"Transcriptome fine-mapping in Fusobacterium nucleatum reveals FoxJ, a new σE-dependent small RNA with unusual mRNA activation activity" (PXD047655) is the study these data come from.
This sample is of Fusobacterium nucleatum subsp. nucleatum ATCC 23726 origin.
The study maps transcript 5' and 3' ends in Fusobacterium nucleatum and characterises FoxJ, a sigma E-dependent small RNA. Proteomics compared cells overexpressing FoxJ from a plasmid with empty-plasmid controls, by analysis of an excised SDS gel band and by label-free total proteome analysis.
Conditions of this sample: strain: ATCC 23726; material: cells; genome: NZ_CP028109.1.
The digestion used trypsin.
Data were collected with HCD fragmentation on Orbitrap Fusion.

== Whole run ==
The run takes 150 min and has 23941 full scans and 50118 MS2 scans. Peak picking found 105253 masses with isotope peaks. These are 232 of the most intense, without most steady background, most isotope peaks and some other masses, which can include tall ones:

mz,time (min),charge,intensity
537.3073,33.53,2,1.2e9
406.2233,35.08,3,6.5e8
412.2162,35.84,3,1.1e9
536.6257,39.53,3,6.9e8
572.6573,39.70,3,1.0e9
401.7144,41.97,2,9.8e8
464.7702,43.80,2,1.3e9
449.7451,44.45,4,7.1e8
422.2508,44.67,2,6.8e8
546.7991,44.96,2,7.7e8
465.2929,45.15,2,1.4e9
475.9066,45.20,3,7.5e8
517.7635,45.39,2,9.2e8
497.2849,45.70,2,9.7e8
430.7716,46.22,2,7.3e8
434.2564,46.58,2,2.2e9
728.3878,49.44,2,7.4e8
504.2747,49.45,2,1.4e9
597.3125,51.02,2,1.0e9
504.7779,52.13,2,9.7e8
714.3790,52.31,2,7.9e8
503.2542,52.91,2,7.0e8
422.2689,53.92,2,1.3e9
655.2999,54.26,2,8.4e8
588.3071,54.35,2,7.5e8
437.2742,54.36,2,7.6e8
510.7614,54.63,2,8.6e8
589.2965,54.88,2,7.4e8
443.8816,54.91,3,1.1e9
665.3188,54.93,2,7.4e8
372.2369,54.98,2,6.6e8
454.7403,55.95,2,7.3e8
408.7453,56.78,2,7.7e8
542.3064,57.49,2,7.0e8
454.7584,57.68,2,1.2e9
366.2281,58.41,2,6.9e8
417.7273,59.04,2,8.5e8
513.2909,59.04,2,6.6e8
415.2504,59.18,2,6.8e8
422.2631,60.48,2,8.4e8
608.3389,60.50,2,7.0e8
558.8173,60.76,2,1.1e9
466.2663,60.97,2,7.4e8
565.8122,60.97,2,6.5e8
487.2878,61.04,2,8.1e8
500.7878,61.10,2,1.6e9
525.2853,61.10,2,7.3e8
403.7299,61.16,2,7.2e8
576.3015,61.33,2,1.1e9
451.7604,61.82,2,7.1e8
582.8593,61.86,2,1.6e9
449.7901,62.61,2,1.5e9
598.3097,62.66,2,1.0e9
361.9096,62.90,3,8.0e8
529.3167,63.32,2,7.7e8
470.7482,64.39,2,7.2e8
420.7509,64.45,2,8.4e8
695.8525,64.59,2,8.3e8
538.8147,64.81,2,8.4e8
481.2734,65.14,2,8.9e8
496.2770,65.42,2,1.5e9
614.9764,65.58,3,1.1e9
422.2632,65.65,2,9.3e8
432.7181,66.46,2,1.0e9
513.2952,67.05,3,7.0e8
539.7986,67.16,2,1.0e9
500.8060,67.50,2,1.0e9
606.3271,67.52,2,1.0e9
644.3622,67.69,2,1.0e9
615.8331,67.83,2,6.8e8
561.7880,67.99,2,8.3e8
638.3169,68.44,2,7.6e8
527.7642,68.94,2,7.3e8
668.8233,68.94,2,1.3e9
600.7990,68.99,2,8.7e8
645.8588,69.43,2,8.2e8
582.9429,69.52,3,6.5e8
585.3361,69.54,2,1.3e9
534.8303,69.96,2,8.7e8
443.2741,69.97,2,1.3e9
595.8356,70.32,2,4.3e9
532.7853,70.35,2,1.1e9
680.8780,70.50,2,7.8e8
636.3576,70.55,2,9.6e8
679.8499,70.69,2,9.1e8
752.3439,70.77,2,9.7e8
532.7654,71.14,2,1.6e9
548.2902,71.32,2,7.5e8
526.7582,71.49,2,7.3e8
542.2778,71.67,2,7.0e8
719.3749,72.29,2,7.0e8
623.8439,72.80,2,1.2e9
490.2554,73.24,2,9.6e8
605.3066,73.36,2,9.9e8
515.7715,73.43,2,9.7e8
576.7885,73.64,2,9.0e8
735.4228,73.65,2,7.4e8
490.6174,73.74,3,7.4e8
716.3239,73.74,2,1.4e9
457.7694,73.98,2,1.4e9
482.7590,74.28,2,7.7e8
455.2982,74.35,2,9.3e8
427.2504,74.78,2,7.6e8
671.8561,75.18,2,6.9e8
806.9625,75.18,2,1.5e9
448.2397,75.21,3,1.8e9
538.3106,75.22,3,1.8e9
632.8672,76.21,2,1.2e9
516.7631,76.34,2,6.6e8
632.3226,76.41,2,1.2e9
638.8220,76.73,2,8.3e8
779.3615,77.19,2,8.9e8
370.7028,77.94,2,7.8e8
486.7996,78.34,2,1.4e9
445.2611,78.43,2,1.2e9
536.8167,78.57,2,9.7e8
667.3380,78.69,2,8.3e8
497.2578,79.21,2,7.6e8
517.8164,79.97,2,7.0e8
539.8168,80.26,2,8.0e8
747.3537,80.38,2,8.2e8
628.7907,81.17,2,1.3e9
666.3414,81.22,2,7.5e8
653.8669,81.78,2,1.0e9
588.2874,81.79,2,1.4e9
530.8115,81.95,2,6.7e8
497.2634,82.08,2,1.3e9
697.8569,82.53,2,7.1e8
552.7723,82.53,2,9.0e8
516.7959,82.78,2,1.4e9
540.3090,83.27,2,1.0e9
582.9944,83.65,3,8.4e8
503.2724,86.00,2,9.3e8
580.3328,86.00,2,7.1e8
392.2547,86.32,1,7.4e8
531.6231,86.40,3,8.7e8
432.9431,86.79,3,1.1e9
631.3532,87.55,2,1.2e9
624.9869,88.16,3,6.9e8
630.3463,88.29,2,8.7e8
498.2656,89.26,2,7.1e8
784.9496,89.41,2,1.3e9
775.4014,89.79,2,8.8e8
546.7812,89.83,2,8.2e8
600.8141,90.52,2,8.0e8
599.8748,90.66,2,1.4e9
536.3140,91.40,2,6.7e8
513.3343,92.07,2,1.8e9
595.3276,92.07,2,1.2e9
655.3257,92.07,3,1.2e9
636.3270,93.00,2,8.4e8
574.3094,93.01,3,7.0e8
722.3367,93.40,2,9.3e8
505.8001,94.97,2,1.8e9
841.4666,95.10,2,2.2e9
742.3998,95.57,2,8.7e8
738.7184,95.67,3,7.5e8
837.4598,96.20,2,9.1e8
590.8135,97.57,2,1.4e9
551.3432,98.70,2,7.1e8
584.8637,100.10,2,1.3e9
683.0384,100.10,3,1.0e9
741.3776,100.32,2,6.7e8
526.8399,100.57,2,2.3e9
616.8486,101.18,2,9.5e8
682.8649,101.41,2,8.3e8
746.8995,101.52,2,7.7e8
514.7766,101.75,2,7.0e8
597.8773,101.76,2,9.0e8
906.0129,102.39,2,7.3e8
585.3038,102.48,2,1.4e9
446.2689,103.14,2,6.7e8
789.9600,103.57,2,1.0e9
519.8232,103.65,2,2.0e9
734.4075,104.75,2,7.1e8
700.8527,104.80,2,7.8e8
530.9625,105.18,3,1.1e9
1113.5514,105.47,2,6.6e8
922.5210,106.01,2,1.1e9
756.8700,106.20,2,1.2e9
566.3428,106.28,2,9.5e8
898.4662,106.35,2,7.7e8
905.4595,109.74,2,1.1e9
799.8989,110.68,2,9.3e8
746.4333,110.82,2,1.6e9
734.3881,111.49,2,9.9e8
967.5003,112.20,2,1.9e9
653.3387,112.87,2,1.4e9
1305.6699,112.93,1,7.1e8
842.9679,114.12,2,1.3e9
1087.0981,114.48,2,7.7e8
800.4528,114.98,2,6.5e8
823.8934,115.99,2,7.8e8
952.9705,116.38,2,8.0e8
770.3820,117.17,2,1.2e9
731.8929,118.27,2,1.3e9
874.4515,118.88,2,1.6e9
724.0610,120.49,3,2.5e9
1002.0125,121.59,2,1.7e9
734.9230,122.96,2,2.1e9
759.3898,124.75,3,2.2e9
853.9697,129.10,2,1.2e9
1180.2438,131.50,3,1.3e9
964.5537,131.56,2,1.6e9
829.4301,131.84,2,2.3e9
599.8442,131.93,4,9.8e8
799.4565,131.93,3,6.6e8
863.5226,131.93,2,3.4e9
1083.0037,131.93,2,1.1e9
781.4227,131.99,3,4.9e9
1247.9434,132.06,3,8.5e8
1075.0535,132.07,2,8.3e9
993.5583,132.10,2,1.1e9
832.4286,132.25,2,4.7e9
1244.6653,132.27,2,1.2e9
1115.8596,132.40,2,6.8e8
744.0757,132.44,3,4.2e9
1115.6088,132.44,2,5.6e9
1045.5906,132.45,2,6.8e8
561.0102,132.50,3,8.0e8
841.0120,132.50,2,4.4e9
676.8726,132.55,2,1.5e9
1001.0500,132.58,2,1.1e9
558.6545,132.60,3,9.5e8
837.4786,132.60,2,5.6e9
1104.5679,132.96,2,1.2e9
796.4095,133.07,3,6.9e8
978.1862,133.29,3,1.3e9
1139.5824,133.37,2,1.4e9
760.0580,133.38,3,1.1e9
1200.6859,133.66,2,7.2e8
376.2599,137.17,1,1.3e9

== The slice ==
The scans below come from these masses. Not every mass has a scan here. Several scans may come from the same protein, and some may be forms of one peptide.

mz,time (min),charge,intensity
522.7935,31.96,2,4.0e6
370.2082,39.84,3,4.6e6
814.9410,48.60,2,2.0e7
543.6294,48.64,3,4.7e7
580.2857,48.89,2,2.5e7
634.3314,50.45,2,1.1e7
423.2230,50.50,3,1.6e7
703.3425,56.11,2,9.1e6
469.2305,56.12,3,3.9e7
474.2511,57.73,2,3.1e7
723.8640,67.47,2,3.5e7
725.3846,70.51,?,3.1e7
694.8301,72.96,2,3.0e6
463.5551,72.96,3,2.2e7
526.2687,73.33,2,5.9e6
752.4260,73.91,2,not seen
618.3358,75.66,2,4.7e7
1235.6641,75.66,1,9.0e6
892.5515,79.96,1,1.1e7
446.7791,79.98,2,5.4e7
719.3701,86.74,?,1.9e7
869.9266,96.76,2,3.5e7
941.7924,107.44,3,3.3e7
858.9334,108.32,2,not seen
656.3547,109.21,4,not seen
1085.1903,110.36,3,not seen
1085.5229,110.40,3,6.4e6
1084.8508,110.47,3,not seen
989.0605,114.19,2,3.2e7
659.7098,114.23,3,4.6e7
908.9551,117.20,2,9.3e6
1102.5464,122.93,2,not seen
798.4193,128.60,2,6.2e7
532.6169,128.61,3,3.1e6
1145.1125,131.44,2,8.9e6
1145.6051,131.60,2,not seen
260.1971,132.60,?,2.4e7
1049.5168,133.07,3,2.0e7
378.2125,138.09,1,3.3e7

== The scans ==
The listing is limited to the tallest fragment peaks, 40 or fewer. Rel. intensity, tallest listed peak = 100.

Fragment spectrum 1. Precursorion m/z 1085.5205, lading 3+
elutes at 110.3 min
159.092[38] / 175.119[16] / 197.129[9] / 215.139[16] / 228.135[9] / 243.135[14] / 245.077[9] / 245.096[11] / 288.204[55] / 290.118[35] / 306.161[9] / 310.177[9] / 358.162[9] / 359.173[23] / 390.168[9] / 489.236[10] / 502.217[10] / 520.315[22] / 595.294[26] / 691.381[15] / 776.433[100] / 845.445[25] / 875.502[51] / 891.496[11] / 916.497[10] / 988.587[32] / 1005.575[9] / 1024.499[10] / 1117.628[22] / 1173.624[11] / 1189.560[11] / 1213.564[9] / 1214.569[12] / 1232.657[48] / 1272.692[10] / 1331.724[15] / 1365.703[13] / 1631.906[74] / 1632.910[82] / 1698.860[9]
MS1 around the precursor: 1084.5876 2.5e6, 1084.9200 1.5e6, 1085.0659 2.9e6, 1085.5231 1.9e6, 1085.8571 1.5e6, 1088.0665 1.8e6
Best hit: TAWFVGITPEYVTAC[Carbamidomethyl]YIGRDDN[Deamidated]KPMYGK picked at isotope +1
Conf.: doubtful, 35%
Next best: TAWFVGITPEYVTAC[Carbamidomethyl]YIGRDDNKPMYGK picked at isotope +2, doubtful, 20%; another sequence or form, tentative, 45%
From: Penicillin-binding protein, 1A family (HMPREF0397_2079, D5RFU4), if the peptide is right
Peak identities for the leading candidate:
y5: 595.29
y20 2+: 1189.56
b3: 359.17
immonium W: 159.09

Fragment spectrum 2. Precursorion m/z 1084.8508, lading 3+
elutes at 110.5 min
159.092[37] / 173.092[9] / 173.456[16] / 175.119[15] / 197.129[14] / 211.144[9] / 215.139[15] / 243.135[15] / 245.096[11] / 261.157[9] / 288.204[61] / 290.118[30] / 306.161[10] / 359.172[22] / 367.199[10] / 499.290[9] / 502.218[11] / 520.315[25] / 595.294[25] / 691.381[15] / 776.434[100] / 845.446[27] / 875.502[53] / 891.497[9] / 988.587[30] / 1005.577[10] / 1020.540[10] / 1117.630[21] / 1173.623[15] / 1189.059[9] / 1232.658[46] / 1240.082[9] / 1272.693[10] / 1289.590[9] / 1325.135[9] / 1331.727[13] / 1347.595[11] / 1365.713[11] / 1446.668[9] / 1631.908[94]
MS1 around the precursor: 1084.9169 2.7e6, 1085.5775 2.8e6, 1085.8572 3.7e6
Best hit: TAWFVGITPEYVTAC[Carbamidomethyl]YIGRDDNKPMYGK
Conf.: tentative, 60%
Next best: another sequence or form, tentative, 40%
From: Penicillin-binding protein, 1A family (HMPREF0397_2079, D5RFU4), if the peptide is right
Peak identities:
y3: 367.20
y5: 595.29
y20 2+: 1189.06
b2: 173.09
b3: 359.17
immonium W: 159.09

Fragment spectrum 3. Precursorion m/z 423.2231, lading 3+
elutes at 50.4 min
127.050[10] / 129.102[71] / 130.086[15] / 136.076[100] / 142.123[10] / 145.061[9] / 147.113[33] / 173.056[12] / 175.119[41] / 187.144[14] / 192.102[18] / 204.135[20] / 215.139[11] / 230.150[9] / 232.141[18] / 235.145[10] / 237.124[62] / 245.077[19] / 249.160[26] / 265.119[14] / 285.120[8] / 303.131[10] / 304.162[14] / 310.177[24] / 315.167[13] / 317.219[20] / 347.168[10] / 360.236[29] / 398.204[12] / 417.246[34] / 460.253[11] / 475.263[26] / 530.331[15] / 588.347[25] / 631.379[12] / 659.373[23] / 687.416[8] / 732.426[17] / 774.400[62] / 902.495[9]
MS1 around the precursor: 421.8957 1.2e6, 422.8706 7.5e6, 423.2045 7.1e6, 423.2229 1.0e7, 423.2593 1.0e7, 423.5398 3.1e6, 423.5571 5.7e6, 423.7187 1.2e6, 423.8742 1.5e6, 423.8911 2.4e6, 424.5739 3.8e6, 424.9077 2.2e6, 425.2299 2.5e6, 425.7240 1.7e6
Best hit: TYTKDEILER
Conf.: confident, 99%
From: Penicillin-binding protein, 1A family (HMPREF0397_2079, D5RFU4)
Peak identities:
y1: 175.12
y2: 304.16
y3: 417.25
y4: 530.33
y5: 659.37
y6: 774.40
y7: 902.50
b2: 265.12
a2: 237.12
int TK: 230.15
int DE: 245.08
immonium Y: 136.08

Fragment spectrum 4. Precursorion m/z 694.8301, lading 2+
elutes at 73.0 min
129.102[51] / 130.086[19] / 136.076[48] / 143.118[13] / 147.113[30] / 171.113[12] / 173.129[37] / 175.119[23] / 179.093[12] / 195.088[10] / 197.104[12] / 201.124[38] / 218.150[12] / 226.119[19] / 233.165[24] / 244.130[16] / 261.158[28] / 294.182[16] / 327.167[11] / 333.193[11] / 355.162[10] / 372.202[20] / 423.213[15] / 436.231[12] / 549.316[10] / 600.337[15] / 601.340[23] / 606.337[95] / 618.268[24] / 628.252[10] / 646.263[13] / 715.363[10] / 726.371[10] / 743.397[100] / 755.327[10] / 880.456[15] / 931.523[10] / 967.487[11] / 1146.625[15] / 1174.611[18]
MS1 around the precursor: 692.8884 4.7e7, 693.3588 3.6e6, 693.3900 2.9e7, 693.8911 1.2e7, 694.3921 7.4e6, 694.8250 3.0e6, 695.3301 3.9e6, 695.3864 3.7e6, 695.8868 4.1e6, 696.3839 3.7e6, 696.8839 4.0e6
Best hit: [Gln->pyro-Glu]-QFYSHHGLNFR
Conf.: confident, 99%
From: Penicillin-binding protein, 1A family (HMPREF0397_2079, D5RFU4)
Peak identities:
y1: 175.12
y3: 436.23
y4: 549.32
y5: 606.34
y6: 743.40
y6 2+: 372.20
y7: 880.46
y8: 967.49
b5: 646.26
y6-NH3: 726.37
b5-H2O: 628.25
a5: 618.27
int GL-CO: 143.12
int GL: 171.11
int HG: 195.09
immonium Y: 136.08

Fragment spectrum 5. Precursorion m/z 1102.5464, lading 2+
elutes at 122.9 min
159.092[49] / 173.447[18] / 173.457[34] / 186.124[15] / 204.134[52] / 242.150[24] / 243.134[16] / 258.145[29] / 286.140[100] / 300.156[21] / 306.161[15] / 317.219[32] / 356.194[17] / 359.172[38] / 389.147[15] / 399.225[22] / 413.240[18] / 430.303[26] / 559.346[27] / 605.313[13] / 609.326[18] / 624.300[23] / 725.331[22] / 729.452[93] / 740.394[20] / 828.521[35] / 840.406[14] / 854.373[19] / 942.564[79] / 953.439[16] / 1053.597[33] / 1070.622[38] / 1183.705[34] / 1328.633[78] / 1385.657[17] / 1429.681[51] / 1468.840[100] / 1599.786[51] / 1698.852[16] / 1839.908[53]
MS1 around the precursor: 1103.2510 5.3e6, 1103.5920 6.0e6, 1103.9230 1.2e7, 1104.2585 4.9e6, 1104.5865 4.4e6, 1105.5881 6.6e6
Best hit: TAWFVGITPEYVTAC[Carbamidomethyl]YIGR
Conf.: fairly confident, 90%
From: Penicillin-binding protein, 1A family (HMPREF0397_2079, D5RFU4)
Peak identities:
y7: 840.41
y11: 1328.63
y12: 1429.68
y14: 1599.79
y15: 1698.85
b3: 359.17
b5: 605.31
immonium W: 159.09

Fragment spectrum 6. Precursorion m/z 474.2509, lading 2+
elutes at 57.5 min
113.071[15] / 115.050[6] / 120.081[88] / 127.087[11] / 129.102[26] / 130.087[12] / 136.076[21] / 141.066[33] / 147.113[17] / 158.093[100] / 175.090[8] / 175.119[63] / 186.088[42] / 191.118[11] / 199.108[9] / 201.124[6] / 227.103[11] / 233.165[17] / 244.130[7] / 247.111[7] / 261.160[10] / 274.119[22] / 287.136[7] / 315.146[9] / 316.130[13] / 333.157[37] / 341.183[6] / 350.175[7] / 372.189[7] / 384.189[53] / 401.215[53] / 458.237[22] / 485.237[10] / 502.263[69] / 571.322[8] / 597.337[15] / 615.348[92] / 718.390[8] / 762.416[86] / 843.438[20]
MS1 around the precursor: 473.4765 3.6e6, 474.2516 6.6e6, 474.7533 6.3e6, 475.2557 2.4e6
Best hit: NAFLTPER
Conf.: confident, 99%
From: Penicillin-binding protein, 1A family (HMPREF0397_2079, D5RFU4)
Peak identities:
y1: 175.12
y3: 401.22
y4: 502.26
y5: 615.35
y6: 762.42
b2: 186.09
b3: 333.16
y2-NH3: 287.14
y3-NH3: 384.19
y4-NH3: 485.24
y5-H2O: 597.34
b3-H2O: 315.15
b3-NH3: 316.13
a2: 158.09
int TP: 199.11
int PE: 227.10
int FL-CO: 233.17
int FL: 261.16
immonium F: 120.08

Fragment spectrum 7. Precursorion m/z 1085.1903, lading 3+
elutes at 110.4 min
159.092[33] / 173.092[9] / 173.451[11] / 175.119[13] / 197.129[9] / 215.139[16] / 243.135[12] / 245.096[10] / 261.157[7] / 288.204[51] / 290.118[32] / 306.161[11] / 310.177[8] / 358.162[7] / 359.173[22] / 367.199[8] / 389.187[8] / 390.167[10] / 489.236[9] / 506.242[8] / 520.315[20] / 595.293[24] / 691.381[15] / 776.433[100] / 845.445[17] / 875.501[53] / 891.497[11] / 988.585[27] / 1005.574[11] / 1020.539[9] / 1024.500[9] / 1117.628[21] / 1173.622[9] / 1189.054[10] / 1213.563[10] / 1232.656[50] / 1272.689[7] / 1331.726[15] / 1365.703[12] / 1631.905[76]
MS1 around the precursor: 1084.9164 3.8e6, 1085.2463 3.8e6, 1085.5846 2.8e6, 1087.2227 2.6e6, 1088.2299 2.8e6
Best hit: TAWFVGITPEYVTAC[Carbamidomethyl]YIGRDDNKPMYGK picked at isotope +1
Conf.: tentative, 60%
Next best: another sequence or form, tentative, 40%
From: Penicillin-binding protein, 1A family (HMPREF0397_2079, D5RFU4), if the peptide is right
Peak identities:
y3: 367.20
y5: 595.29
y20 2+: 1189.05
b2: 173.09
b3: 359.17
b4: 506.24
immonium W: 159.09

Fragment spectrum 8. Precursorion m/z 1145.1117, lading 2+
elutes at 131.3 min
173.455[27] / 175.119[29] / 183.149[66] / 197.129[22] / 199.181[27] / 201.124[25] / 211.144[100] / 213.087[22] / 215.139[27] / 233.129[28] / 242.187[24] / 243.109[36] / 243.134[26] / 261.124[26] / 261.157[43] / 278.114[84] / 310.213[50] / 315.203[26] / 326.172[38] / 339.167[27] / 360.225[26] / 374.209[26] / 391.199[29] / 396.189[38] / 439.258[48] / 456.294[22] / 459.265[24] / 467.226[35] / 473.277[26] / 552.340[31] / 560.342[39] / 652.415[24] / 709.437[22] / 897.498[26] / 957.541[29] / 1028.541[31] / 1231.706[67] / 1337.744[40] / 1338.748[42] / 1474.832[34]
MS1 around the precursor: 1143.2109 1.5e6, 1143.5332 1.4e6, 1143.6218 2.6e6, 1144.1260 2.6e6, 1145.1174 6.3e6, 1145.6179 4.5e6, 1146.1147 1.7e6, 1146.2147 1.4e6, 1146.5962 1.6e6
Best hit: EINGAMITLDPFTGGIVSIVGGK
Conf.: tentative, 60%
Next best: another sequence or form, tentative, 40%
From: Penicillin-binding protein, 1A family (HMPREF0397_2079, D5RFU4), if the peptide is right
Peak identities:
y3: 261.16
y4: 360.23
y6: 560.34
y13: 1231.71
b2: 243.13
b3-H2O: 339.17
b4-H2O: 396.19
b5-H2O: 467.23
a2: 215.14
int NGA: 243.11
int LDP: 326.17
int MITL: 459.27

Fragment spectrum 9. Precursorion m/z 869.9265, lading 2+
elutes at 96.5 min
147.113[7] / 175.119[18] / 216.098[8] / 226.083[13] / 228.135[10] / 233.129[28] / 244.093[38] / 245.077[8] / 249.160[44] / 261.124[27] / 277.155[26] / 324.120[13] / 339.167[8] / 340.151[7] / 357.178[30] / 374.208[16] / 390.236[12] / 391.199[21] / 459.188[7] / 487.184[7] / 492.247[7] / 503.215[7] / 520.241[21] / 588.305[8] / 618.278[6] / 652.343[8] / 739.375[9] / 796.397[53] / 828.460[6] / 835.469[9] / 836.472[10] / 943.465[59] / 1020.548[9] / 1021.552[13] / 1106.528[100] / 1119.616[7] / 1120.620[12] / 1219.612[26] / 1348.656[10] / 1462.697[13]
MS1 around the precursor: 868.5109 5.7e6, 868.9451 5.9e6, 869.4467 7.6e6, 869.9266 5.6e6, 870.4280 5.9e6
Best hit: YLNEIYFGSGSYGIR
Conf.: confident, 99%
From: Penicillin-binding protein, 1A family (HMPREF0397_2079, D5RFU4)
Peak identities:
y1: 175.12
y6: 652.34
y7: 739.38
y10: 1106.53
y11: 1219.61
y12: 1348.66
y13: 1462.70
b2: 277.16
b3: 391.20
b4: 520.24
b6: 796.40
b7: 943.47
b4-NH3: 503.22
a2: 249.16
a4: 492.25
int NE-CO: 216.10
int NE-H2O: 226.08
int LN: 228.14
int NE: 244.09
int LNE-H2O: 339.17
int LNE: 357.18
Probable second peptide in the scan: EDPYLVNAGAGFITAAK/2 at m/z 868.95, with y1 147.11, b2 245.08, y4 390.24, b5 618.28, y9 835.47, y11 1020.55, y12 1119.62

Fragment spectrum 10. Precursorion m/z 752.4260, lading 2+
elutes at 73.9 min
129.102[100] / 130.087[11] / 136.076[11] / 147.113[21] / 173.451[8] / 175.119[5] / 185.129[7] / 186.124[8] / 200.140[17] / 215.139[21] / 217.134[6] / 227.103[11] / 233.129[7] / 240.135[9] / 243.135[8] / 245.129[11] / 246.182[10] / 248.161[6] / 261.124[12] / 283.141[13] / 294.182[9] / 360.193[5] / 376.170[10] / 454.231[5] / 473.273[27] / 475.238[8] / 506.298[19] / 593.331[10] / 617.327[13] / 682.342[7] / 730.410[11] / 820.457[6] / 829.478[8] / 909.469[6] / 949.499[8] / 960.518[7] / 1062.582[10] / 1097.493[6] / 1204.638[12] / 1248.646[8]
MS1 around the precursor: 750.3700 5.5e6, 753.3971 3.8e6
Best hit: EIAKLENISPYVK
Conf.: confident, 99%
From: Penicillin-binding protein, 1A family (HMPREF0397_2079, D5RFU4)
Peak identities:
y1: 147.11
y2: 246.18
y4: 506.30
y5: 593.33
y7: 820.46
y8: 949.50
y9: 1062.58
b2: 243.14
y1-H2O: 129.10
y1-NH3: 130.09
a2: 215.14
int PYV: 360.19
immonium Y: 136.08
Probable second peptide in the scan: DGKPFMVLGSPGATK/2 at m/z 752.89, with y2 248.16, y5 473.27, y7 617.33, y8 730.41, y9 829.48, y10 960.52, y12 1204.64

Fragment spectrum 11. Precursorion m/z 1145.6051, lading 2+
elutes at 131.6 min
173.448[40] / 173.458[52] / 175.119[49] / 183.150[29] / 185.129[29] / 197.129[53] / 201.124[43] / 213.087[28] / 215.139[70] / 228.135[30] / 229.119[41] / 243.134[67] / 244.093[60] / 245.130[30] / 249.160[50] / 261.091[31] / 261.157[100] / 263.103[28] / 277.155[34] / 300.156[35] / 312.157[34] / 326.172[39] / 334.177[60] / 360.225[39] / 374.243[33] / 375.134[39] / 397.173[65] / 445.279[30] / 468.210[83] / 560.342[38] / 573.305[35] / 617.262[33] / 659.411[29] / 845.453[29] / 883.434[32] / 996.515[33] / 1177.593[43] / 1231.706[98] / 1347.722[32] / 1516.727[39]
Best hit: EIN[Deamidated]GAMITLDPFTGGIVSIVGGK
Conf.: fairly confident, 85%
Next best: another sequence or form, doubtful, 15%
From: Penicillin-binding protein, 1A family (HMPREF0397_2079, D5RFU4)
Peak identities:
y3: 261.16
y4: 360.23
y6: 560.34
y7: 659.41
y13: 1231.71
b2: 243.13
b6: 617.26
b4-H2O: 397.17
b5-H2O: 468.21
a2: 215.14
int GGI: 228.14
int N[Deamidated]GA: 244.09
int LDP: 326.17
int N[Deamidated]GAM: 375.13
int PFTGGI: 573.31

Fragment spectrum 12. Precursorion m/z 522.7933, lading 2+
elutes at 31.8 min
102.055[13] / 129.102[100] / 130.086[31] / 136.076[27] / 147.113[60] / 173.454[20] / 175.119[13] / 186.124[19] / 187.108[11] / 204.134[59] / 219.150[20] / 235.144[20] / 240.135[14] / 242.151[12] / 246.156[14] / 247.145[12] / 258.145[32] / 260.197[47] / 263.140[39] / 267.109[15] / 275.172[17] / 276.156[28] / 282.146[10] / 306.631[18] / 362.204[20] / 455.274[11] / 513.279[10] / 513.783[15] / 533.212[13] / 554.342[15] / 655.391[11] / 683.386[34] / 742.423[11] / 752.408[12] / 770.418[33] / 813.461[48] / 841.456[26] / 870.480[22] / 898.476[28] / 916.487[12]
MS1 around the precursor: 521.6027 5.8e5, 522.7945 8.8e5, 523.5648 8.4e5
Best hit: GRLQVESAGK
Conf.: confident, 99%
From: Penicillin-binding protein, 1A family (HMPREF0397_2079, D5RFU4)
Peak identities:
y1: 147.11
y2: 204.13
y3: 275.17
y4: 362.20
b4: 455.27
b5: 554.34
b6: 683.39
b7: 770.42
b8: 841.46
b9: 898.48
y1-H2O: 129.10
y1-NH3: 130.09
y2-H2O: 186.12
y2-NH3: 187.11
y3-NH3: 258.15
b7-H2O: 752.41
a6: 655.39
a7: 742.42
a8: 813.46
a9: 870.48
int LQ: 242.15
immonium E: 102.06

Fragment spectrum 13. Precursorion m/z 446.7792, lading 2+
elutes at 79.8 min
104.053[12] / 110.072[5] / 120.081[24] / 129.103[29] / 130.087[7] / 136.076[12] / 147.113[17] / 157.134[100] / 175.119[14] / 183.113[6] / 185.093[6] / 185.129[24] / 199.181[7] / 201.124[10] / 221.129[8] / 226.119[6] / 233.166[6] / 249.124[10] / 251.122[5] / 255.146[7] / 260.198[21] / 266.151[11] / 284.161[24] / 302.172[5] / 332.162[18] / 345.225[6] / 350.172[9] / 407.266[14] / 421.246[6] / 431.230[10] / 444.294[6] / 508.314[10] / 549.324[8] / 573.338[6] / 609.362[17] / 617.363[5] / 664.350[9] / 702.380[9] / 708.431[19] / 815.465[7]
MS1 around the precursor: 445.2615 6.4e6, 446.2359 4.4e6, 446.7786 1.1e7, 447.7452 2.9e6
Best hit: AIVTTFLK
Conf.: confident, 99%
From: Penicillin-binding protein, 1A family (HMPREF0397_2079, D5RFU4)
Peak identities:
y1: 147.11
y2: 260.20
y3: 407.27
y4: 508.31
y5: 609.36
y6: 708.43
b2: 185.13
y1-H2O: 129.10
y1-NH3: 130.09
a2: 157.13
int VT-H2O: 183.11
int VT: 201.12
int TF-CO: 221.13
int TF: 249.12
int VTT-H2O: 284.16
int VTT: 302.17
int TTF-H2O: 332.16
int TTF: 350.17
immonium F: 120.08
Probable second peptide in the scan: MFDKLEEVVAR/3 at m/z 446.24, with y1 175.12, y3 345.23, y4 444.29, y5 573.34, y6 702.38, y7 815.47

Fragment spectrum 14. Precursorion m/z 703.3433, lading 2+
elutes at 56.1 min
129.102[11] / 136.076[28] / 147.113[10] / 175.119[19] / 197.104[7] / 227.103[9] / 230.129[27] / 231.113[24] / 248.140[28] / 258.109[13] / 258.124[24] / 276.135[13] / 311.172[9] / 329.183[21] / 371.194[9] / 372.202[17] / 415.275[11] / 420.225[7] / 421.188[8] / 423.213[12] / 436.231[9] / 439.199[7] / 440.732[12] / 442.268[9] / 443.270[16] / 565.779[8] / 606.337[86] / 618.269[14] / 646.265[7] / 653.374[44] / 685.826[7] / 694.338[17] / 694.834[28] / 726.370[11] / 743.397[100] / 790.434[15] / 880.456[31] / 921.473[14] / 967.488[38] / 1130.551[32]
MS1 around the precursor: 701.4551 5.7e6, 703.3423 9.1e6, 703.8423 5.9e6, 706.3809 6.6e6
Compared with scan 4, this peptide measures about 17.03 Da heavier. Recurring here: scan 4's y1, y3, y5, y6, y6 2+, y7 and y8.
Best hit: QFYSHHGLNFR
Conf.: confident, 99%
From: Penicillin-binding protein, 1A family (HMPREF0397_2079, D5RFU4)
Peak identities:
y1: 175.12
y3: 436.23
y5: 606.34
y6: 743.40
y6 2+: 372.20
y7: 880.46
y7 2+: 440.73
y8: 967.49
y9: 1130.55
y9 2+: 565.78
b2: 276.14
b3: 439.20
y6-NH3: 726.37
b2-H2O: 258.12
b3-H2O: 421.19
b5-NH3: 646.27
a2: 248.14
p-H2O 2+: 694.34
p-NH3 2+: 694.83
immonium Y: 136.08

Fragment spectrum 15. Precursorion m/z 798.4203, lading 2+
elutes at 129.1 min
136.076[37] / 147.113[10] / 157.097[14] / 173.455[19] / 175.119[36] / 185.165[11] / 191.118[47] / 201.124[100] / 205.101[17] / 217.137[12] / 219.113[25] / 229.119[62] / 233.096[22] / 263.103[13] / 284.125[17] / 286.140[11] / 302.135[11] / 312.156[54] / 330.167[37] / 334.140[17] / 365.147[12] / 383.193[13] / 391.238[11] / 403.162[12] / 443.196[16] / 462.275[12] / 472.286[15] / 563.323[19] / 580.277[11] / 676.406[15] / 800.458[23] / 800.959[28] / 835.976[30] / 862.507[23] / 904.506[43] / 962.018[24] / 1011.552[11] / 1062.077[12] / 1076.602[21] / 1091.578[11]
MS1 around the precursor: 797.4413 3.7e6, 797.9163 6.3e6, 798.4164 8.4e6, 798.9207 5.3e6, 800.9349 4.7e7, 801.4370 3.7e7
Best hit: AFDSVDVSVITAMLK
Conf.: confident, 99%
From: Penicillin-binding protein, 1A family (HMPREF0397_2079, D5RFU4)
Peak identities:
y1: 147.11
y3: 391.24
y4: 462.28
y5: 563.32
y6: 676.41
y8: 862.51
y10: 1076.60
b2: 219.11
b3: 334.14
y9-H2O 2+: 472.29
b4-H2O: 403.16
a2: 191.12
int DSV-H2O: 284.13
int DSV: 302.14

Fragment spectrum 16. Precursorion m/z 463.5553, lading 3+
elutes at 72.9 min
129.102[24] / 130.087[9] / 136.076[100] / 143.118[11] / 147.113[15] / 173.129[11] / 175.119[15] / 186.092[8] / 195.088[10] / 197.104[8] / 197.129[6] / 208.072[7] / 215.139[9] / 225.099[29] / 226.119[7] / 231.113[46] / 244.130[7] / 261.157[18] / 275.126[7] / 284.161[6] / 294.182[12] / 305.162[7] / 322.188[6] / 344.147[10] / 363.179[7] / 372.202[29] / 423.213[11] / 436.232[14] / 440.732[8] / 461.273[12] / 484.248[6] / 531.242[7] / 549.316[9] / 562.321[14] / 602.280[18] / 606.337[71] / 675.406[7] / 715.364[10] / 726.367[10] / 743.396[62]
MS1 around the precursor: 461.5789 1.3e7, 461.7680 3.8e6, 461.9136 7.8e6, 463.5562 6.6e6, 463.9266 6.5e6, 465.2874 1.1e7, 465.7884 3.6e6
Same neutral mass as scan 4, in a different charge state and at about the same time. Recurring here: that scan's y1, y3, y4, y5, y6 and y6 2+.
Best hit: [Gln->pyro-Glu]-QFYSHHGLNFR
Conf.: confident, 99%
From: Penicillin-binding protein, 1A family (HMPREF0397_2079, D5RFU4)
Peak identities:
y1: 175.12
y2: 322.19
y3: 436.23
y4: 549.32
y5: 606.34
y6: 743.40
y6 2+: 372.20
y7 2+: 440.73
y8 2+: 484.25
y2-NH3: 305.16
y6-NH3: 726.37
a2: 231.11
int HG: 195.09
int SH-CO: 197.10
int SH: 225.10
int HH: 275.13
immonium Y: 136.08

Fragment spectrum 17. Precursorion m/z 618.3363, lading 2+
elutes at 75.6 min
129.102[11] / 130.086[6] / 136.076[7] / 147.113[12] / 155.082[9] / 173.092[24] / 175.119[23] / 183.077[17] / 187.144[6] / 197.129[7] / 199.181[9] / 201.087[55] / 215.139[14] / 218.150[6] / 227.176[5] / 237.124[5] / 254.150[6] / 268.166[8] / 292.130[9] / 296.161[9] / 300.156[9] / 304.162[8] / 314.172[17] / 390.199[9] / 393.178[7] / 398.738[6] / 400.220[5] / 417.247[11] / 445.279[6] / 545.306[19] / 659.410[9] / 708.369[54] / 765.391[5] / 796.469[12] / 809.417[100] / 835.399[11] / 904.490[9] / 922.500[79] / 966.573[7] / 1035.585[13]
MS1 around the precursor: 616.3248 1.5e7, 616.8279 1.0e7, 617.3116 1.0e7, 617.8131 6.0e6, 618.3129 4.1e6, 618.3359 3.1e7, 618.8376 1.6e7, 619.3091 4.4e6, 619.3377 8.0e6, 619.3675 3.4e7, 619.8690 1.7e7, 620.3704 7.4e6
Best hit: EAILTYQIER
Conf.: confident, 99%
From: Penicillin-binding protein, 1A family (HMPREF0397_2079, D5RFU4)
Peak identities:
y1: 175.12
y2: 304.16
y3: 417.25
y4: 545.31
y5: 708.37
y6: 809.42
y7: 922.50
y8: 1035.59
b2: 201.09
b3: 314.17
y3-NH3: 400.22
y7-H2O: 904.49
b2-H2O: 183.08
b3-H2O: 296.16
a2: 173.09
int LT-CO: 187.14
int LT-H2O: 197.13
int IL-CO: 199.18
int LT: 215.14
int IL: 227.18
int YQ: 292.13
int TYQ: 393.18
immonium Y: 136.08

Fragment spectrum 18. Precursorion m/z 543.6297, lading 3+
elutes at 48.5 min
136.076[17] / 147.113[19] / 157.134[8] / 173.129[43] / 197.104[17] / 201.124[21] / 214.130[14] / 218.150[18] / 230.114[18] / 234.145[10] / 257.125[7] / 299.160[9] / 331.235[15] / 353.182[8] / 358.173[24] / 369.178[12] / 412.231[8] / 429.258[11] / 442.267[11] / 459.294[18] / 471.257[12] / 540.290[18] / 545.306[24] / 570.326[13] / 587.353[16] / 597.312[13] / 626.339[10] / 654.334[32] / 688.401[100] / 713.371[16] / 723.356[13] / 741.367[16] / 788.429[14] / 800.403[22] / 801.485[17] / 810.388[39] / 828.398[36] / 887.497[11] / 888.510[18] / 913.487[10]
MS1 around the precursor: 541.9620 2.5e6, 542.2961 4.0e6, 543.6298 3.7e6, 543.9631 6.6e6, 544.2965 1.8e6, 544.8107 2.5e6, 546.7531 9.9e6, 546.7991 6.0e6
Best hit: GRPTQGGSSITQQLAK
Conf.: confident, 99%
From: Penicillin-binding protein, 1A family (HMPREF0397_2079, D5RFU4)
Peak identities:
y1: 147.11
y2: 218.15
y3: 331.24
y4: 459.29
y5: 587.35
y6: 688.40
y7: 801.49
y8: 888.51
b2: 214.13
b4: 412.23
b5: 540.29
b6: 597.31
b6 2+: 299.16
b7: 654.33
b8: 741.37
b9: 828.40
y2-NH3: 201.12
y4-NH3: 442.27
y5-NH3: 570.33
b2-NH3: 197.10
b8-H2O: 723.36
b9-H2O: 810.39
a7: 626.34
a8: 713.37
a9: 800.40
int TQ: 230.11
int QQ: 257.13
int TQQ: 358.17
int ITQQ: 471.26

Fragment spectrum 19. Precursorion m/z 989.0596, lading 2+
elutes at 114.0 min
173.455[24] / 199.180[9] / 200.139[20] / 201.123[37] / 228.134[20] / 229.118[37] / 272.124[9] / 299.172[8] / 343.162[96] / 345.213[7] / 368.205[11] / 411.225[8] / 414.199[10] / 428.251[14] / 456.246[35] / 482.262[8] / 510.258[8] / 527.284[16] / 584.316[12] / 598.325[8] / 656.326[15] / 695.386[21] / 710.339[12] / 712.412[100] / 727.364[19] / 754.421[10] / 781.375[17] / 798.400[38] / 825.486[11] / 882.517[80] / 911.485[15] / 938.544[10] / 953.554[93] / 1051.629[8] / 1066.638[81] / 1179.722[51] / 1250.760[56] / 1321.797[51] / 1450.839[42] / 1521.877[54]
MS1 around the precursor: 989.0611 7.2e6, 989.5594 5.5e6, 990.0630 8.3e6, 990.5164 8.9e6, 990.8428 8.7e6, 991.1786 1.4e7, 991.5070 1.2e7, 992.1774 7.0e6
Best hit: DLNIAEAALLAGIPNRPTK
Conf.: confident, 99%
From: Penicillin-binding protein, 1A family (HMPREF0397_2079, D5RFU4)
Peak identities:
y3: 345.21
y6: 712.41
y8: 882.52
y9: 953.55
y10: 1066.64
y11: 1179.72
y12: 1250.76
y13: 1321.80
y14: 1450.84
y15: 1521.88
b2: 229.12
b3: 343.16
b4: 456.25
b5: 527.28
b6: 656.33
b7: 727.36
b8: 798.40
b9: 911.49
y6-NH3: 695.39
b5-NH3: 510.26
b7-NH3: 710.34
b8-NH3: 781.38
a2: 201.12
a4: 428.25
int LN-CO: 200.14
int LN: 228.13
int AEA: 272.12
int NIA: 299.17
int PNR: 368.21

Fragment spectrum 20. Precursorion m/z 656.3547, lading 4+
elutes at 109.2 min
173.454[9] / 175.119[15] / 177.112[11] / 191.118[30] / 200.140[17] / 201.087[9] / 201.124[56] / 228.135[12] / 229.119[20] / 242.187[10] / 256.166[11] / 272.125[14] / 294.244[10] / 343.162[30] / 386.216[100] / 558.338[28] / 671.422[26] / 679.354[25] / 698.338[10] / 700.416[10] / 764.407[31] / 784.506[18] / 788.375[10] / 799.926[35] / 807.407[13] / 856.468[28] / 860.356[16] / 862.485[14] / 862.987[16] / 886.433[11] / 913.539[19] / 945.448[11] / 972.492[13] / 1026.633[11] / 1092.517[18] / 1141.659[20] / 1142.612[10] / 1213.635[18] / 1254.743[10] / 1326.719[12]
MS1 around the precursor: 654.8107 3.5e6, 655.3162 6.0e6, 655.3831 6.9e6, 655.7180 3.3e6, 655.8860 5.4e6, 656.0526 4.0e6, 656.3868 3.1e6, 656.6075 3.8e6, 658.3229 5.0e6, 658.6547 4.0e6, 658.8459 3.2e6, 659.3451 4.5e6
Best hit: DLNIAEAALLAGIPNRPTKYDPNR
Conf.: fairly confident, 90%
From: Penicillin-binding protein, 1A family (HMPREF0397_2079, D5RFU4)
Peak identities:
y1: 175.12
y3: 386.22
y11 2+: 679.35
y13 2+: 764.41
y14 2+: 799.93
y15 2+: 856.47
b2: 229.12
b3: 343.16
y8-H2O: 972.49
a2: 201.12
int LN-CO: 200.14
int AE: 201.09
int LN: 228.14
int AAL: 256.17
int AEA: 272.13

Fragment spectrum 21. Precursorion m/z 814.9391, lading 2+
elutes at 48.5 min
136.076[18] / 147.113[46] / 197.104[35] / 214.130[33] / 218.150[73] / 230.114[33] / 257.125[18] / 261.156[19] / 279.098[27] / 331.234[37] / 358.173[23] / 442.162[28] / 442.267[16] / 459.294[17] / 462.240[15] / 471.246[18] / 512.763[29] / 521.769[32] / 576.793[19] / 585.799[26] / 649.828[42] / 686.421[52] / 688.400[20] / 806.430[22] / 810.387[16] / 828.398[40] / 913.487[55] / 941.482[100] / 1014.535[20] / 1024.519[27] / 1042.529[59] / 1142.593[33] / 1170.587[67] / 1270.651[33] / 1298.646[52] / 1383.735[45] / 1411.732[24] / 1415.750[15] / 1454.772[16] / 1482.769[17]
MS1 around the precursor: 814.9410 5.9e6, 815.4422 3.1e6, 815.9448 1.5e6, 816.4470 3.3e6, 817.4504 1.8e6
Same neutral mass as scan 18, in a different charge state and at about the same time. Shared peaks include scan 18's b2, b9, y1, y2, y3, y4 and y6.
Best hit: GRPTQGGSSITQQLAK
Conf.: confident, 99%
From: Penicillin-binding protein, 1A family (HMPREF0397_2079, D5RFU4)
Peak identities:
y1: 147.11
y2: 218.15
y3: 331.23
y4: 459.29
y6: 688.40
y14: 1415.75
b2: 214.13
b9: 828.40
b10: 941.48
b10 2+: 471.25
b11: 1042.53
b11 2+: 521.77
b12: 1170.59
b12 2+: 585.80
b13: 1298.65
b13 2+: 649.83
b14: 1411.73
b15: 1482.77
y4-NH3: 442.27
b2-NH3: 197.10
b9-H2O: 810.39
b10-H2O 2+: 462.24
b11-H2O: 1024.52
b11-H2O 2+: 512.76
b12-H2O 2+: 576.79
a10: 913.49
a11: 1014.54
a12: 1142.59
a13: 1270.65
a14: 1383.74
a15: 1454.77
p-NH3 2+: 806.43
int TQ: 230.11
int QQ: 257.13
int TQQ: 358.17

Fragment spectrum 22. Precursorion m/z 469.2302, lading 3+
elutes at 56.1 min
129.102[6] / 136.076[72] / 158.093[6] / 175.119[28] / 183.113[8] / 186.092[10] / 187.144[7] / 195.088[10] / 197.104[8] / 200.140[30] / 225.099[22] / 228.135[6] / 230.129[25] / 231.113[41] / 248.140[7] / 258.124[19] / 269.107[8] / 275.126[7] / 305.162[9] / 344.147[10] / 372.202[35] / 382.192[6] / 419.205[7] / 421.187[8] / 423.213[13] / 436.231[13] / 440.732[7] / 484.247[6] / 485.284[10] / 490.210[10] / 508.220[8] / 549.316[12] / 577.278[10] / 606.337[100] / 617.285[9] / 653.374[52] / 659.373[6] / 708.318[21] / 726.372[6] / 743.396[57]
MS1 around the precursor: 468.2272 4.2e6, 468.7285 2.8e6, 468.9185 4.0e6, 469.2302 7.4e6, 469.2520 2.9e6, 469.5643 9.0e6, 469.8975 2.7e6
Same neutral mass as scan 14, at another charge and at about the same time. Shared peaks include that scan's y1, y3, y5, y6, y6 2+ and y7 2+.
Best hit: QFYSHHGLNFR
Conf.: confident, 99%
From: Penicillin-binding protein, 1A family (HMPREF0397_2079, D5RFU4)
Peak identities:
y1: 175.12
y3: 436.23
y4: 549.32
y5: 606.34
y6: 743.40
y6 2+: 372.20
y7 2+: 440.73
y8 2+: 484.25
y1-NH3: 158.09
y2-NH3: 305.16
y3-NH3: 419.21
y6-NH3: 726.37
b2-H2O: 258.12
b3-H2O: 421.19
b4-H2O: 508.22
a2: 248.14
int HG: 195.09
int SH-CO: 197.10
int LN-CO: 200.14
int SH: 225.10
int LN: 228.14
int HH: 275.13
immonium Y: 136.08

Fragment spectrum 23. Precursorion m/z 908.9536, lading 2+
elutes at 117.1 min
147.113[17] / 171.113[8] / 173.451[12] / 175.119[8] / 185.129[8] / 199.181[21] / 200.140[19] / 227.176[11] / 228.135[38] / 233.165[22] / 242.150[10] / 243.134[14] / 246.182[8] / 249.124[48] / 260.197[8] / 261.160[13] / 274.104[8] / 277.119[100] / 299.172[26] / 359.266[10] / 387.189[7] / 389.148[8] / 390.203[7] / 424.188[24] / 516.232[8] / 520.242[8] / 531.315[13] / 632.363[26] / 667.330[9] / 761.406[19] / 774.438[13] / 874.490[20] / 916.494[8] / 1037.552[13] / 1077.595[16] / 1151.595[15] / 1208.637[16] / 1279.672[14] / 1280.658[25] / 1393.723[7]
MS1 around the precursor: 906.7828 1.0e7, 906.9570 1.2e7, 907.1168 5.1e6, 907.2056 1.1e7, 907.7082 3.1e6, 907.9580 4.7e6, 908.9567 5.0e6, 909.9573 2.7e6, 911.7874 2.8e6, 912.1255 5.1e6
Best hit: FEFLENYLETGDLVK
Conf.: confident, 99%
From: Penicillin-binding protein, 1A family (HMPREF0397_2079, D5RFU4)
Peak identities:
y1: 147.11
y2: 246.18
y3: 359.27
y5: 531.32
y6: 632.36
y7: 761.41
y8: 874.49
y9: 1037.55
y10: 1151.60
y12: 1393.72
b2: 277.12
b3: 424.19
a2: 249.12
int FL-CO: 233.17
int LE: 243.13
int FL: 261.16
int TGD: 274.10
int TGDL: 387.19
int EFL: 390.20
int LENY: 520.24

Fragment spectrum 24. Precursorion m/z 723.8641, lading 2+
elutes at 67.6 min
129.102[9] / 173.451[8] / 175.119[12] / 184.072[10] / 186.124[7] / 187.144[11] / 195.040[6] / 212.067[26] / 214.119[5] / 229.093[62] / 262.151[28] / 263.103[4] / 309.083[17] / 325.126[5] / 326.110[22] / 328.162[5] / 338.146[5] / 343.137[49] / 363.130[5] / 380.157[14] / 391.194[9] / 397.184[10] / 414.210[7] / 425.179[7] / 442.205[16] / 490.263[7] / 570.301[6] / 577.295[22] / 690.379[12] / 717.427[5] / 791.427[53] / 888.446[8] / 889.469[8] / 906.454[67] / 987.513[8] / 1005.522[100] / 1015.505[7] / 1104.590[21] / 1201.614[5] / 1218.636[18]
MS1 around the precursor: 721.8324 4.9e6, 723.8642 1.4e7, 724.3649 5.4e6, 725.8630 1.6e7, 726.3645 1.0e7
Best hit: NNNVVDTLSVESR
Conf.: confident, 99%
From: Penicillin-binding protein, 1A family (HMPREF0397_2079, D5RFU4)
Peak identities:
y1: 175.12
y2: 262.15
y3: 391.19
y4: 490.26
y5: 577.30
y6: 690.38
y7: 791.43
y8: 906.45
y9: 1005.52
y10: 1104.59
y11: 1218.64
b2: 229.09
b3: 343.14
b4: 442.21
y8-H2O: 888.45
y9-H2O: 987.51
y11-NH3: 1201.61
b2-NH3: 212.07
b3-H2O: 325.13
b3-NH3: 326.11
b4-NH3: 425.18
a4: 414.21
int NV-CO: 186.12
int NV: 214.12
int NNV: 328.16

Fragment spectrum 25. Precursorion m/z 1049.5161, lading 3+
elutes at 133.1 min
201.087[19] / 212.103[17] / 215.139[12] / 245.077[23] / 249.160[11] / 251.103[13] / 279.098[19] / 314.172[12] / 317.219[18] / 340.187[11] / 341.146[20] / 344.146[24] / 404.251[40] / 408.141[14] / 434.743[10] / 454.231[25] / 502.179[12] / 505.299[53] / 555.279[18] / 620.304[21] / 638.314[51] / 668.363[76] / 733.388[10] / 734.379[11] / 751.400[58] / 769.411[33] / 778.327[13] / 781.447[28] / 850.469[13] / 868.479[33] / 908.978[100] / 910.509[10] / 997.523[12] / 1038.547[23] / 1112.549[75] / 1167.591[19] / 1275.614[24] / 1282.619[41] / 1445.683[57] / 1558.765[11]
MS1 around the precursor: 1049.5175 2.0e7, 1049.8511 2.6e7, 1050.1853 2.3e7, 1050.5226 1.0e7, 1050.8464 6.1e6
Best hit: NPELTTIVEDYLAEIYDEEQIYTSGLK
Conf.: confident, 98%
From: Penicillin-binding protein, 1A family (HMPREF0397_2079, D5RFU4)
Peak identities:
y3: 317.22
y4: 404.25
y5: 505.30
y6: 668.36
y7: 781.45
y9: 1038.55
y10: 1167.59
y11: 1282.62
y12: 1445.68
y13: 1558.77
b2: 212.10
b3: 341.15
b4: 454.23
b5: 555.28
b7: 769.41
b8: 868.48
b9: 997.52
b10: 1112.55
b11: 1275.61
b6-H2O: 638.31
b7-H2O: 751.40
b8-H2O: 850.47
int AE: 201.09
int LT: 215.14
int ED: 245.08
int DY-CO: 251.10
int DY: 279.10
int LAE: 314.17
int PEL: 340.19
int VED: 344.15
int EDY: 408.14
int DEEQ: 502.18

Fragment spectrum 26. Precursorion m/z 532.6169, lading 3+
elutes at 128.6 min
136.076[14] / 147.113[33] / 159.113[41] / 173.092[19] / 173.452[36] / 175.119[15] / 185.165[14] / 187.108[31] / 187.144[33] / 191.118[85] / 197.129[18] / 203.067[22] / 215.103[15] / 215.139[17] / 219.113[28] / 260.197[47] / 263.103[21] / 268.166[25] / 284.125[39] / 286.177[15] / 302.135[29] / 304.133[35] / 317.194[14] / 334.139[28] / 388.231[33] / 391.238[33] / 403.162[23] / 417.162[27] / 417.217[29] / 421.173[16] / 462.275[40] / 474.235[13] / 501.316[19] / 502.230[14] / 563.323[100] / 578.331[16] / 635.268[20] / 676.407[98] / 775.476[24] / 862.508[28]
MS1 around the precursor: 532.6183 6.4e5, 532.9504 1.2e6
The same neutral mass as scan 15, in a different charge state. The peaks in common include scan 15's b2, b3, y1, y3, y4, y5, y6 and y8.
Best hit: AFDSVDVSVITAMLK
Conf.: confident, 99%
From: Penicillin-binding protein, 1A family (HMPREF0397_2079, D5RFU4)
Peak identities:
y1: 147.11
y2: 260.20
y3: 391.24
y4: 462.28
y5: 563.32
y6: 676.41
y7: 775.48
y8: 862.51
b2: 219.11
b3: 334.14
b4: 421.17
b6: 635.27
b4-H2O: 403.16
b5-H2O: 502.23
a2: 191.12
int SV-CO: 159.11
int TA: 173.09
int SV: 187.11
int IT-CO: 187.14
int IT-H2O: 197.13
int DS: 203.07
int VD: 215.10
int IT: 215.14
int FD: 263.10
int VSV-H2O: 268.17
int DSV-H2O: 284.13
int VSV: 286.18
int DSV: 302.14
int TAM: 304.13
int DSVD: 417.16
int ITAM: 417.22

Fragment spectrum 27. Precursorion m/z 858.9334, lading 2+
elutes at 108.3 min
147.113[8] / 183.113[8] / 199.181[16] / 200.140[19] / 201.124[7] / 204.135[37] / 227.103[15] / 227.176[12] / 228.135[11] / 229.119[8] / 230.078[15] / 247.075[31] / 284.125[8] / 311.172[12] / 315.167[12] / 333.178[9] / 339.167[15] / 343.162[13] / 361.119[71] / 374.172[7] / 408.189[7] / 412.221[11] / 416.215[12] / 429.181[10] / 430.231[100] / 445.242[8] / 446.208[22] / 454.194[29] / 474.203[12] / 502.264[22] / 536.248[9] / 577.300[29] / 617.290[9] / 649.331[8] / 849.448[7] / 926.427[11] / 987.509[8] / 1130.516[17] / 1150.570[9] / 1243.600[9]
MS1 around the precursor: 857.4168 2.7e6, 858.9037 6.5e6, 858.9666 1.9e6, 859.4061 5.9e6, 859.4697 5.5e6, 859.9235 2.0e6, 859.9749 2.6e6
Best hit: [Gln->pyro-Glu]-QNIDIYSGLLDGPNSK
Conf.: fairly confident, 90%
From: Penicillin-binding protein, 1A family (HMPREF0397_2079, D5RFU4)
Peak identities:
y1: 147.11
y4: 445.24
y5: 502.26
y6: 617.29
y10: 987.51
y11: 1150.57
b3: 339.17
b4: 454.19
a3: 311.17
Probable second peptide in the scan: MDNILGFGYEFPEGK/2 at m/z 858.90, with y2 204.14, b2 247.08, y3 333.18, b3 361.12, y4 430.23, b4 474.20, y5 577.30, y8 926.43, y10 1130.52, y11 1243.60

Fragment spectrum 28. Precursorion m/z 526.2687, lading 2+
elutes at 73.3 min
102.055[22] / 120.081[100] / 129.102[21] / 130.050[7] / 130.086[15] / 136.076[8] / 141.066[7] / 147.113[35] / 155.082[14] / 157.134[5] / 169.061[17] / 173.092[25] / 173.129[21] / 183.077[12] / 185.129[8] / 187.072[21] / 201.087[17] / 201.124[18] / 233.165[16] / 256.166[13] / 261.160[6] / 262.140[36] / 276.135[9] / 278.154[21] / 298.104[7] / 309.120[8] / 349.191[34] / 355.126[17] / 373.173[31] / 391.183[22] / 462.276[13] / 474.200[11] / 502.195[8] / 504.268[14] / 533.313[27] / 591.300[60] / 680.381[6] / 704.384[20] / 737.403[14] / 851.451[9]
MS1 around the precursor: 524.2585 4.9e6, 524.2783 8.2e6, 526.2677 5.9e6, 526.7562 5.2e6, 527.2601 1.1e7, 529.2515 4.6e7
Best hit: EAFLSIEDK
Conf.: confident, 99%
From: Penicillin-binding protein, 1A family (HMPREF0397_2079, D5RFU4)
Peak identities:
y1: 147.11
y2: 262.14
y3: 391.18
y4: 504.27
y5: 591.30
y6: 704.38
y7: 851.45
b2: 201.09
y1-H2O: 129.10
y1-NH3: 130.09
y3-H2O: 373.17
b2-H2O: 183.08
a1: 102.06
a2: 173.09
int LS-CO: 173.13
int LS: 201.12
int FL-CO: 233.17
int FL: 261.16
immonium F: 120.08
Probable second peptide in the scan: EGEGFAIAMK/2 at m/z 526.76, with b2 187.07, y2 278.15, y3 349.19, y4 462.28, y5 533.31, y6 680.38, y7 737.40

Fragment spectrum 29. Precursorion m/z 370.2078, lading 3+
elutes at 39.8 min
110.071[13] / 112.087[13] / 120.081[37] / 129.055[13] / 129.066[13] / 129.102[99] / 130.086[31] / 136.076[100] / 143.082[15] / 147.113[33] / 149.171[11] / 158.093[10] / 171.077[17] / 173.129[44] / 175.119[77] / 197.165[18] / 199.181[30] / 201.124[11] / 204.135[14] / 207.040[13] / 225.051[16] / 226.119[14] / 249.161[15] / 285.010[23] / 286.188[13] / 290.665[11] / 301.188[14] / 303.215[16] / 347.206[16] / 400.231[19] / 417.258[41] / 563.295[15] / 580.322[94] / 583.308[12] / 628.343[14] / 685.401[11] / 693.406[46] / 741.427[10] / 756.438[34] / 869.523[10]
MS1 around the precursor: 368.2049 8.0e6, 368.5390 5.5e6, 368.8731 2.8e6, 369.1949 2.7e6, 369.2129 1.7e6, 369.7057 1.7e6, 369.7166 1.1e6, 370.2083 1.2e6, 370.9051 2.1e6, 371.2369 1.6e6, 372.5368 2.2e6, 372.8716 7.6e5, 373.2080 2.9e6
Best hit: NTSIIYNKR
Conf.: confident, 99%
From: Penicillin-binding protein, 1A family (HMPREF0397_2079, D5RFU4)
Peak identities:
y1: 175.12
y2: 303.22
y3: 417.26
y4: 580.32
y4 2+: 290.67
y5: 693.41
y5 2+: 347.21
y1-NH3: 158.09
y2-NH3: 286.19
y3-NH3: 400.23
y4-NH3: 563.30
int SI-CO: 173.13
int SI: 201.12
immonium R-NH3: 112.09
immonium Y: 136.08
Probable second peptide in the scan: KILAVREPGK/3 at m/z 370.90, with y1 147.11, y2 204.14, y3 301.19, y6 685.40, y7 756.44, y8 869.52

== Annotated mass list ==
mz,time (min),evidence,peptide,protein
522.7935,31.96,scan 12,GRLQVESAGK,"Penicillin-binding protein, 1A family (D5RFU4)"
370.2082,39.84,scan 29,NTSIIYNKR,"Penicillin-binding protein, 1A family (D5RFU4)"
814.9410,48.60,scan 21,GRPTQGGSSITQQLAK,"Penicillin-binding protein, 1A family (D5RFU4)"
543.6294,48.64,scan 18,GRPTQGGSSITQQLAK,"Penicillin-binding protein, 1A family (D5RFU4)"
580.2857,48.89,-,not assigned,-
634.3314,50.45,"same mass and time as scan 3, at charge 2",TYTKDEILER,"Penicillin-binding protein, 1A family (D5RFU4)"
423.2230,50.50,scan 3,TYTKDEILER,"Penicillin-binding protein, 1A family (D5RFU4)"
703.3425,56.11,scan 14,QFYSHHGLNFR,"Penicillin-binding protein, 1A family (D5RFU4)"
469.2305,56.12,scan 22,QFYSHHGLNFR,"Penicillin-binding protein, 1A family (D5RFU4)"
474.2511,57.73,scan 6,NAFLTPER,"Penicillin-binding protein, 1A family (D5RFU4)"
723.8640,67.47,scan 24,NNNVVDTLSVESR,"Penicillin-binding protein, 1A family (D5RFU4)"
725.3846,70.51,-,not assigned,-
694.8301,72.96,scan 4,[Gln->pyro-Glu]-QFYSHHGLNFR,"Penicillin-binding protein, 1A family (D5RFU4)"
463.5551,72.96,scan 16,[Gln->pyro-Glu]-QFYSHHGLNFR,"Penicillin-binding protein, 1A family (D5RFU4)"
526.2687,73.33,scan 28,EAFLSIEDK,"Penicillin-binding protein, 1A family (D5RFU4)"
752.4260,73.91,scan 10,EIAKLENISPYVK,"Penicillin-binding protein, 1A family (D5RFU4)"
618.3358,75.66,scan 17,EAILTYQIER,"Penicillin-binding protein, 1A family (D5RFU4)"
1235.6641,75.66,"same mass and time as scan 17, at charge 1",EAILTYQIER,"Penicillin-binding protein, 1A family (D5RFU4)"
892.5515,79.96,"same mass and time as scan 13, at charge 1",AIVTTFLK,"Penicillin-binding protein, 1A family (D5RFU4)"
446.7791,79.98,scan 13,AIVTTFLK,"Penicillin-binding protein, 1A family (D5RFU4)"
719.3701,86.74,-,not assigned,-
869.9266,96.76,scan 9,YLNEIYFGSGSYGIR,"Penicillin-binding protein, 1A family (D5RFU4)"
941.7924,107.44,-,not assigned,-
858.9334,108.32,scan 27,[Gln->pyro-Glu]-QNIDIYSGLLDGPNSK,"Penicillin-binding protein, 1A family (D5RFU4)"
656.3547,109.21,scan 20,DLNIAEAALLAGIPNRPTKYDPNR,"Penicillin-binding protein, 1A family (D5RFU4)"
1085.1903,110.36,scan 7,TAWFVGITPEYVTAC[Carbamidomethyl]YIGRDDNKPMYGK picked at isotope +1 (uncertain),"Penicillin-binding protein, 1A family (D5RFU4), if the peptide is right"
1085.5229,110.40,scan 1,TAWFVGITPEYVTAC[Carbamidomethyl]YIGRDDN[Deamidated]KPMYGK picked at isotope +1 (only a guess),"Penicillin-binding protein, 1A family (D5RFU4), if the peptide is right"
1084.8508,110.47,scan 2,TAWFVGITPEYVTAC[Carbamidomethyl]YIGRDDNKPMYGK (uncertain),"Penicillin-binding protein, 1A family (D5RFU4), if the peptide is right"
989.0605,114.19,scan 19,DLNIAEAALLAGIPNRPTK,"Penicillin-binding protein, 1A family (D5RFU4)"
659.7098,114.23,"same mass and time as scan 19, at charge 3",DLNIAEAALLAGIPNRPTK,"Penicillin-binding protein, 1A family (D5RFU4)"
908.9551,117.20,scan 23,FEFLENYLETGDLVK,"Penicillin-binding protein, 1A family (D5RFU4)"
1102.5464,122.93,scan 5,TAWFVGITPEYVTAC[Carbamidomethyl]YIGR,"Penicillin-binding protein, 1A family (D5RFU4)"
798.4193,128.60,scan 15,AFDSVDVSVITAMLK,"Penicillin-binding protein, 1A family (D5RFU4)"
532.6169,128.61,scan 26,AFDSVDVSVITAMLK,"Penicillin-binding protein, 1A family (D5RFU4)"
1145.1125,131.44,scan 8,EINGAMITLDPFTGGIVSIVGGK (uncertain),"Penicillin-binding protein, 1A family (D5RFU4), if the peptide is right"
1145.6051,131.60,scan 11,EIN[Deamidated]GAMITLDPFTGGIVSIVGGK,"Penicillin-binding protein, 1A family (D5RFU4)"
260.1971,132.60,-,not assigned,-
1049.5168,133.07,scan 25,NPELTTIVEDYLAEIYDEEQIYTSGLK,"Penicillin-binding protein, 1A family (D5RFU4)"
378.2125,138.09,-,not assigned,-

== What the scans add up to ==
- Scans 3, 4, 5, 6, 9, 10, 11, 12, 13, 14, 15, 16, 17, 18, 19, 20, 21, 22, 23, 24, 25, 26, 27, 28 and 29: 20 peptides of Penicillin-binding protein, 1A family (HMPREF0397_2079, D5RFU4). These scans cover residues 56-101, 106-137, 145-179, 192-215, 264-272, 279-305, 332-354, 514-528, 563-581, 619-649 and 656-665 of its 750 residues. Scans 1, 2, 7 and 8 may belong here too.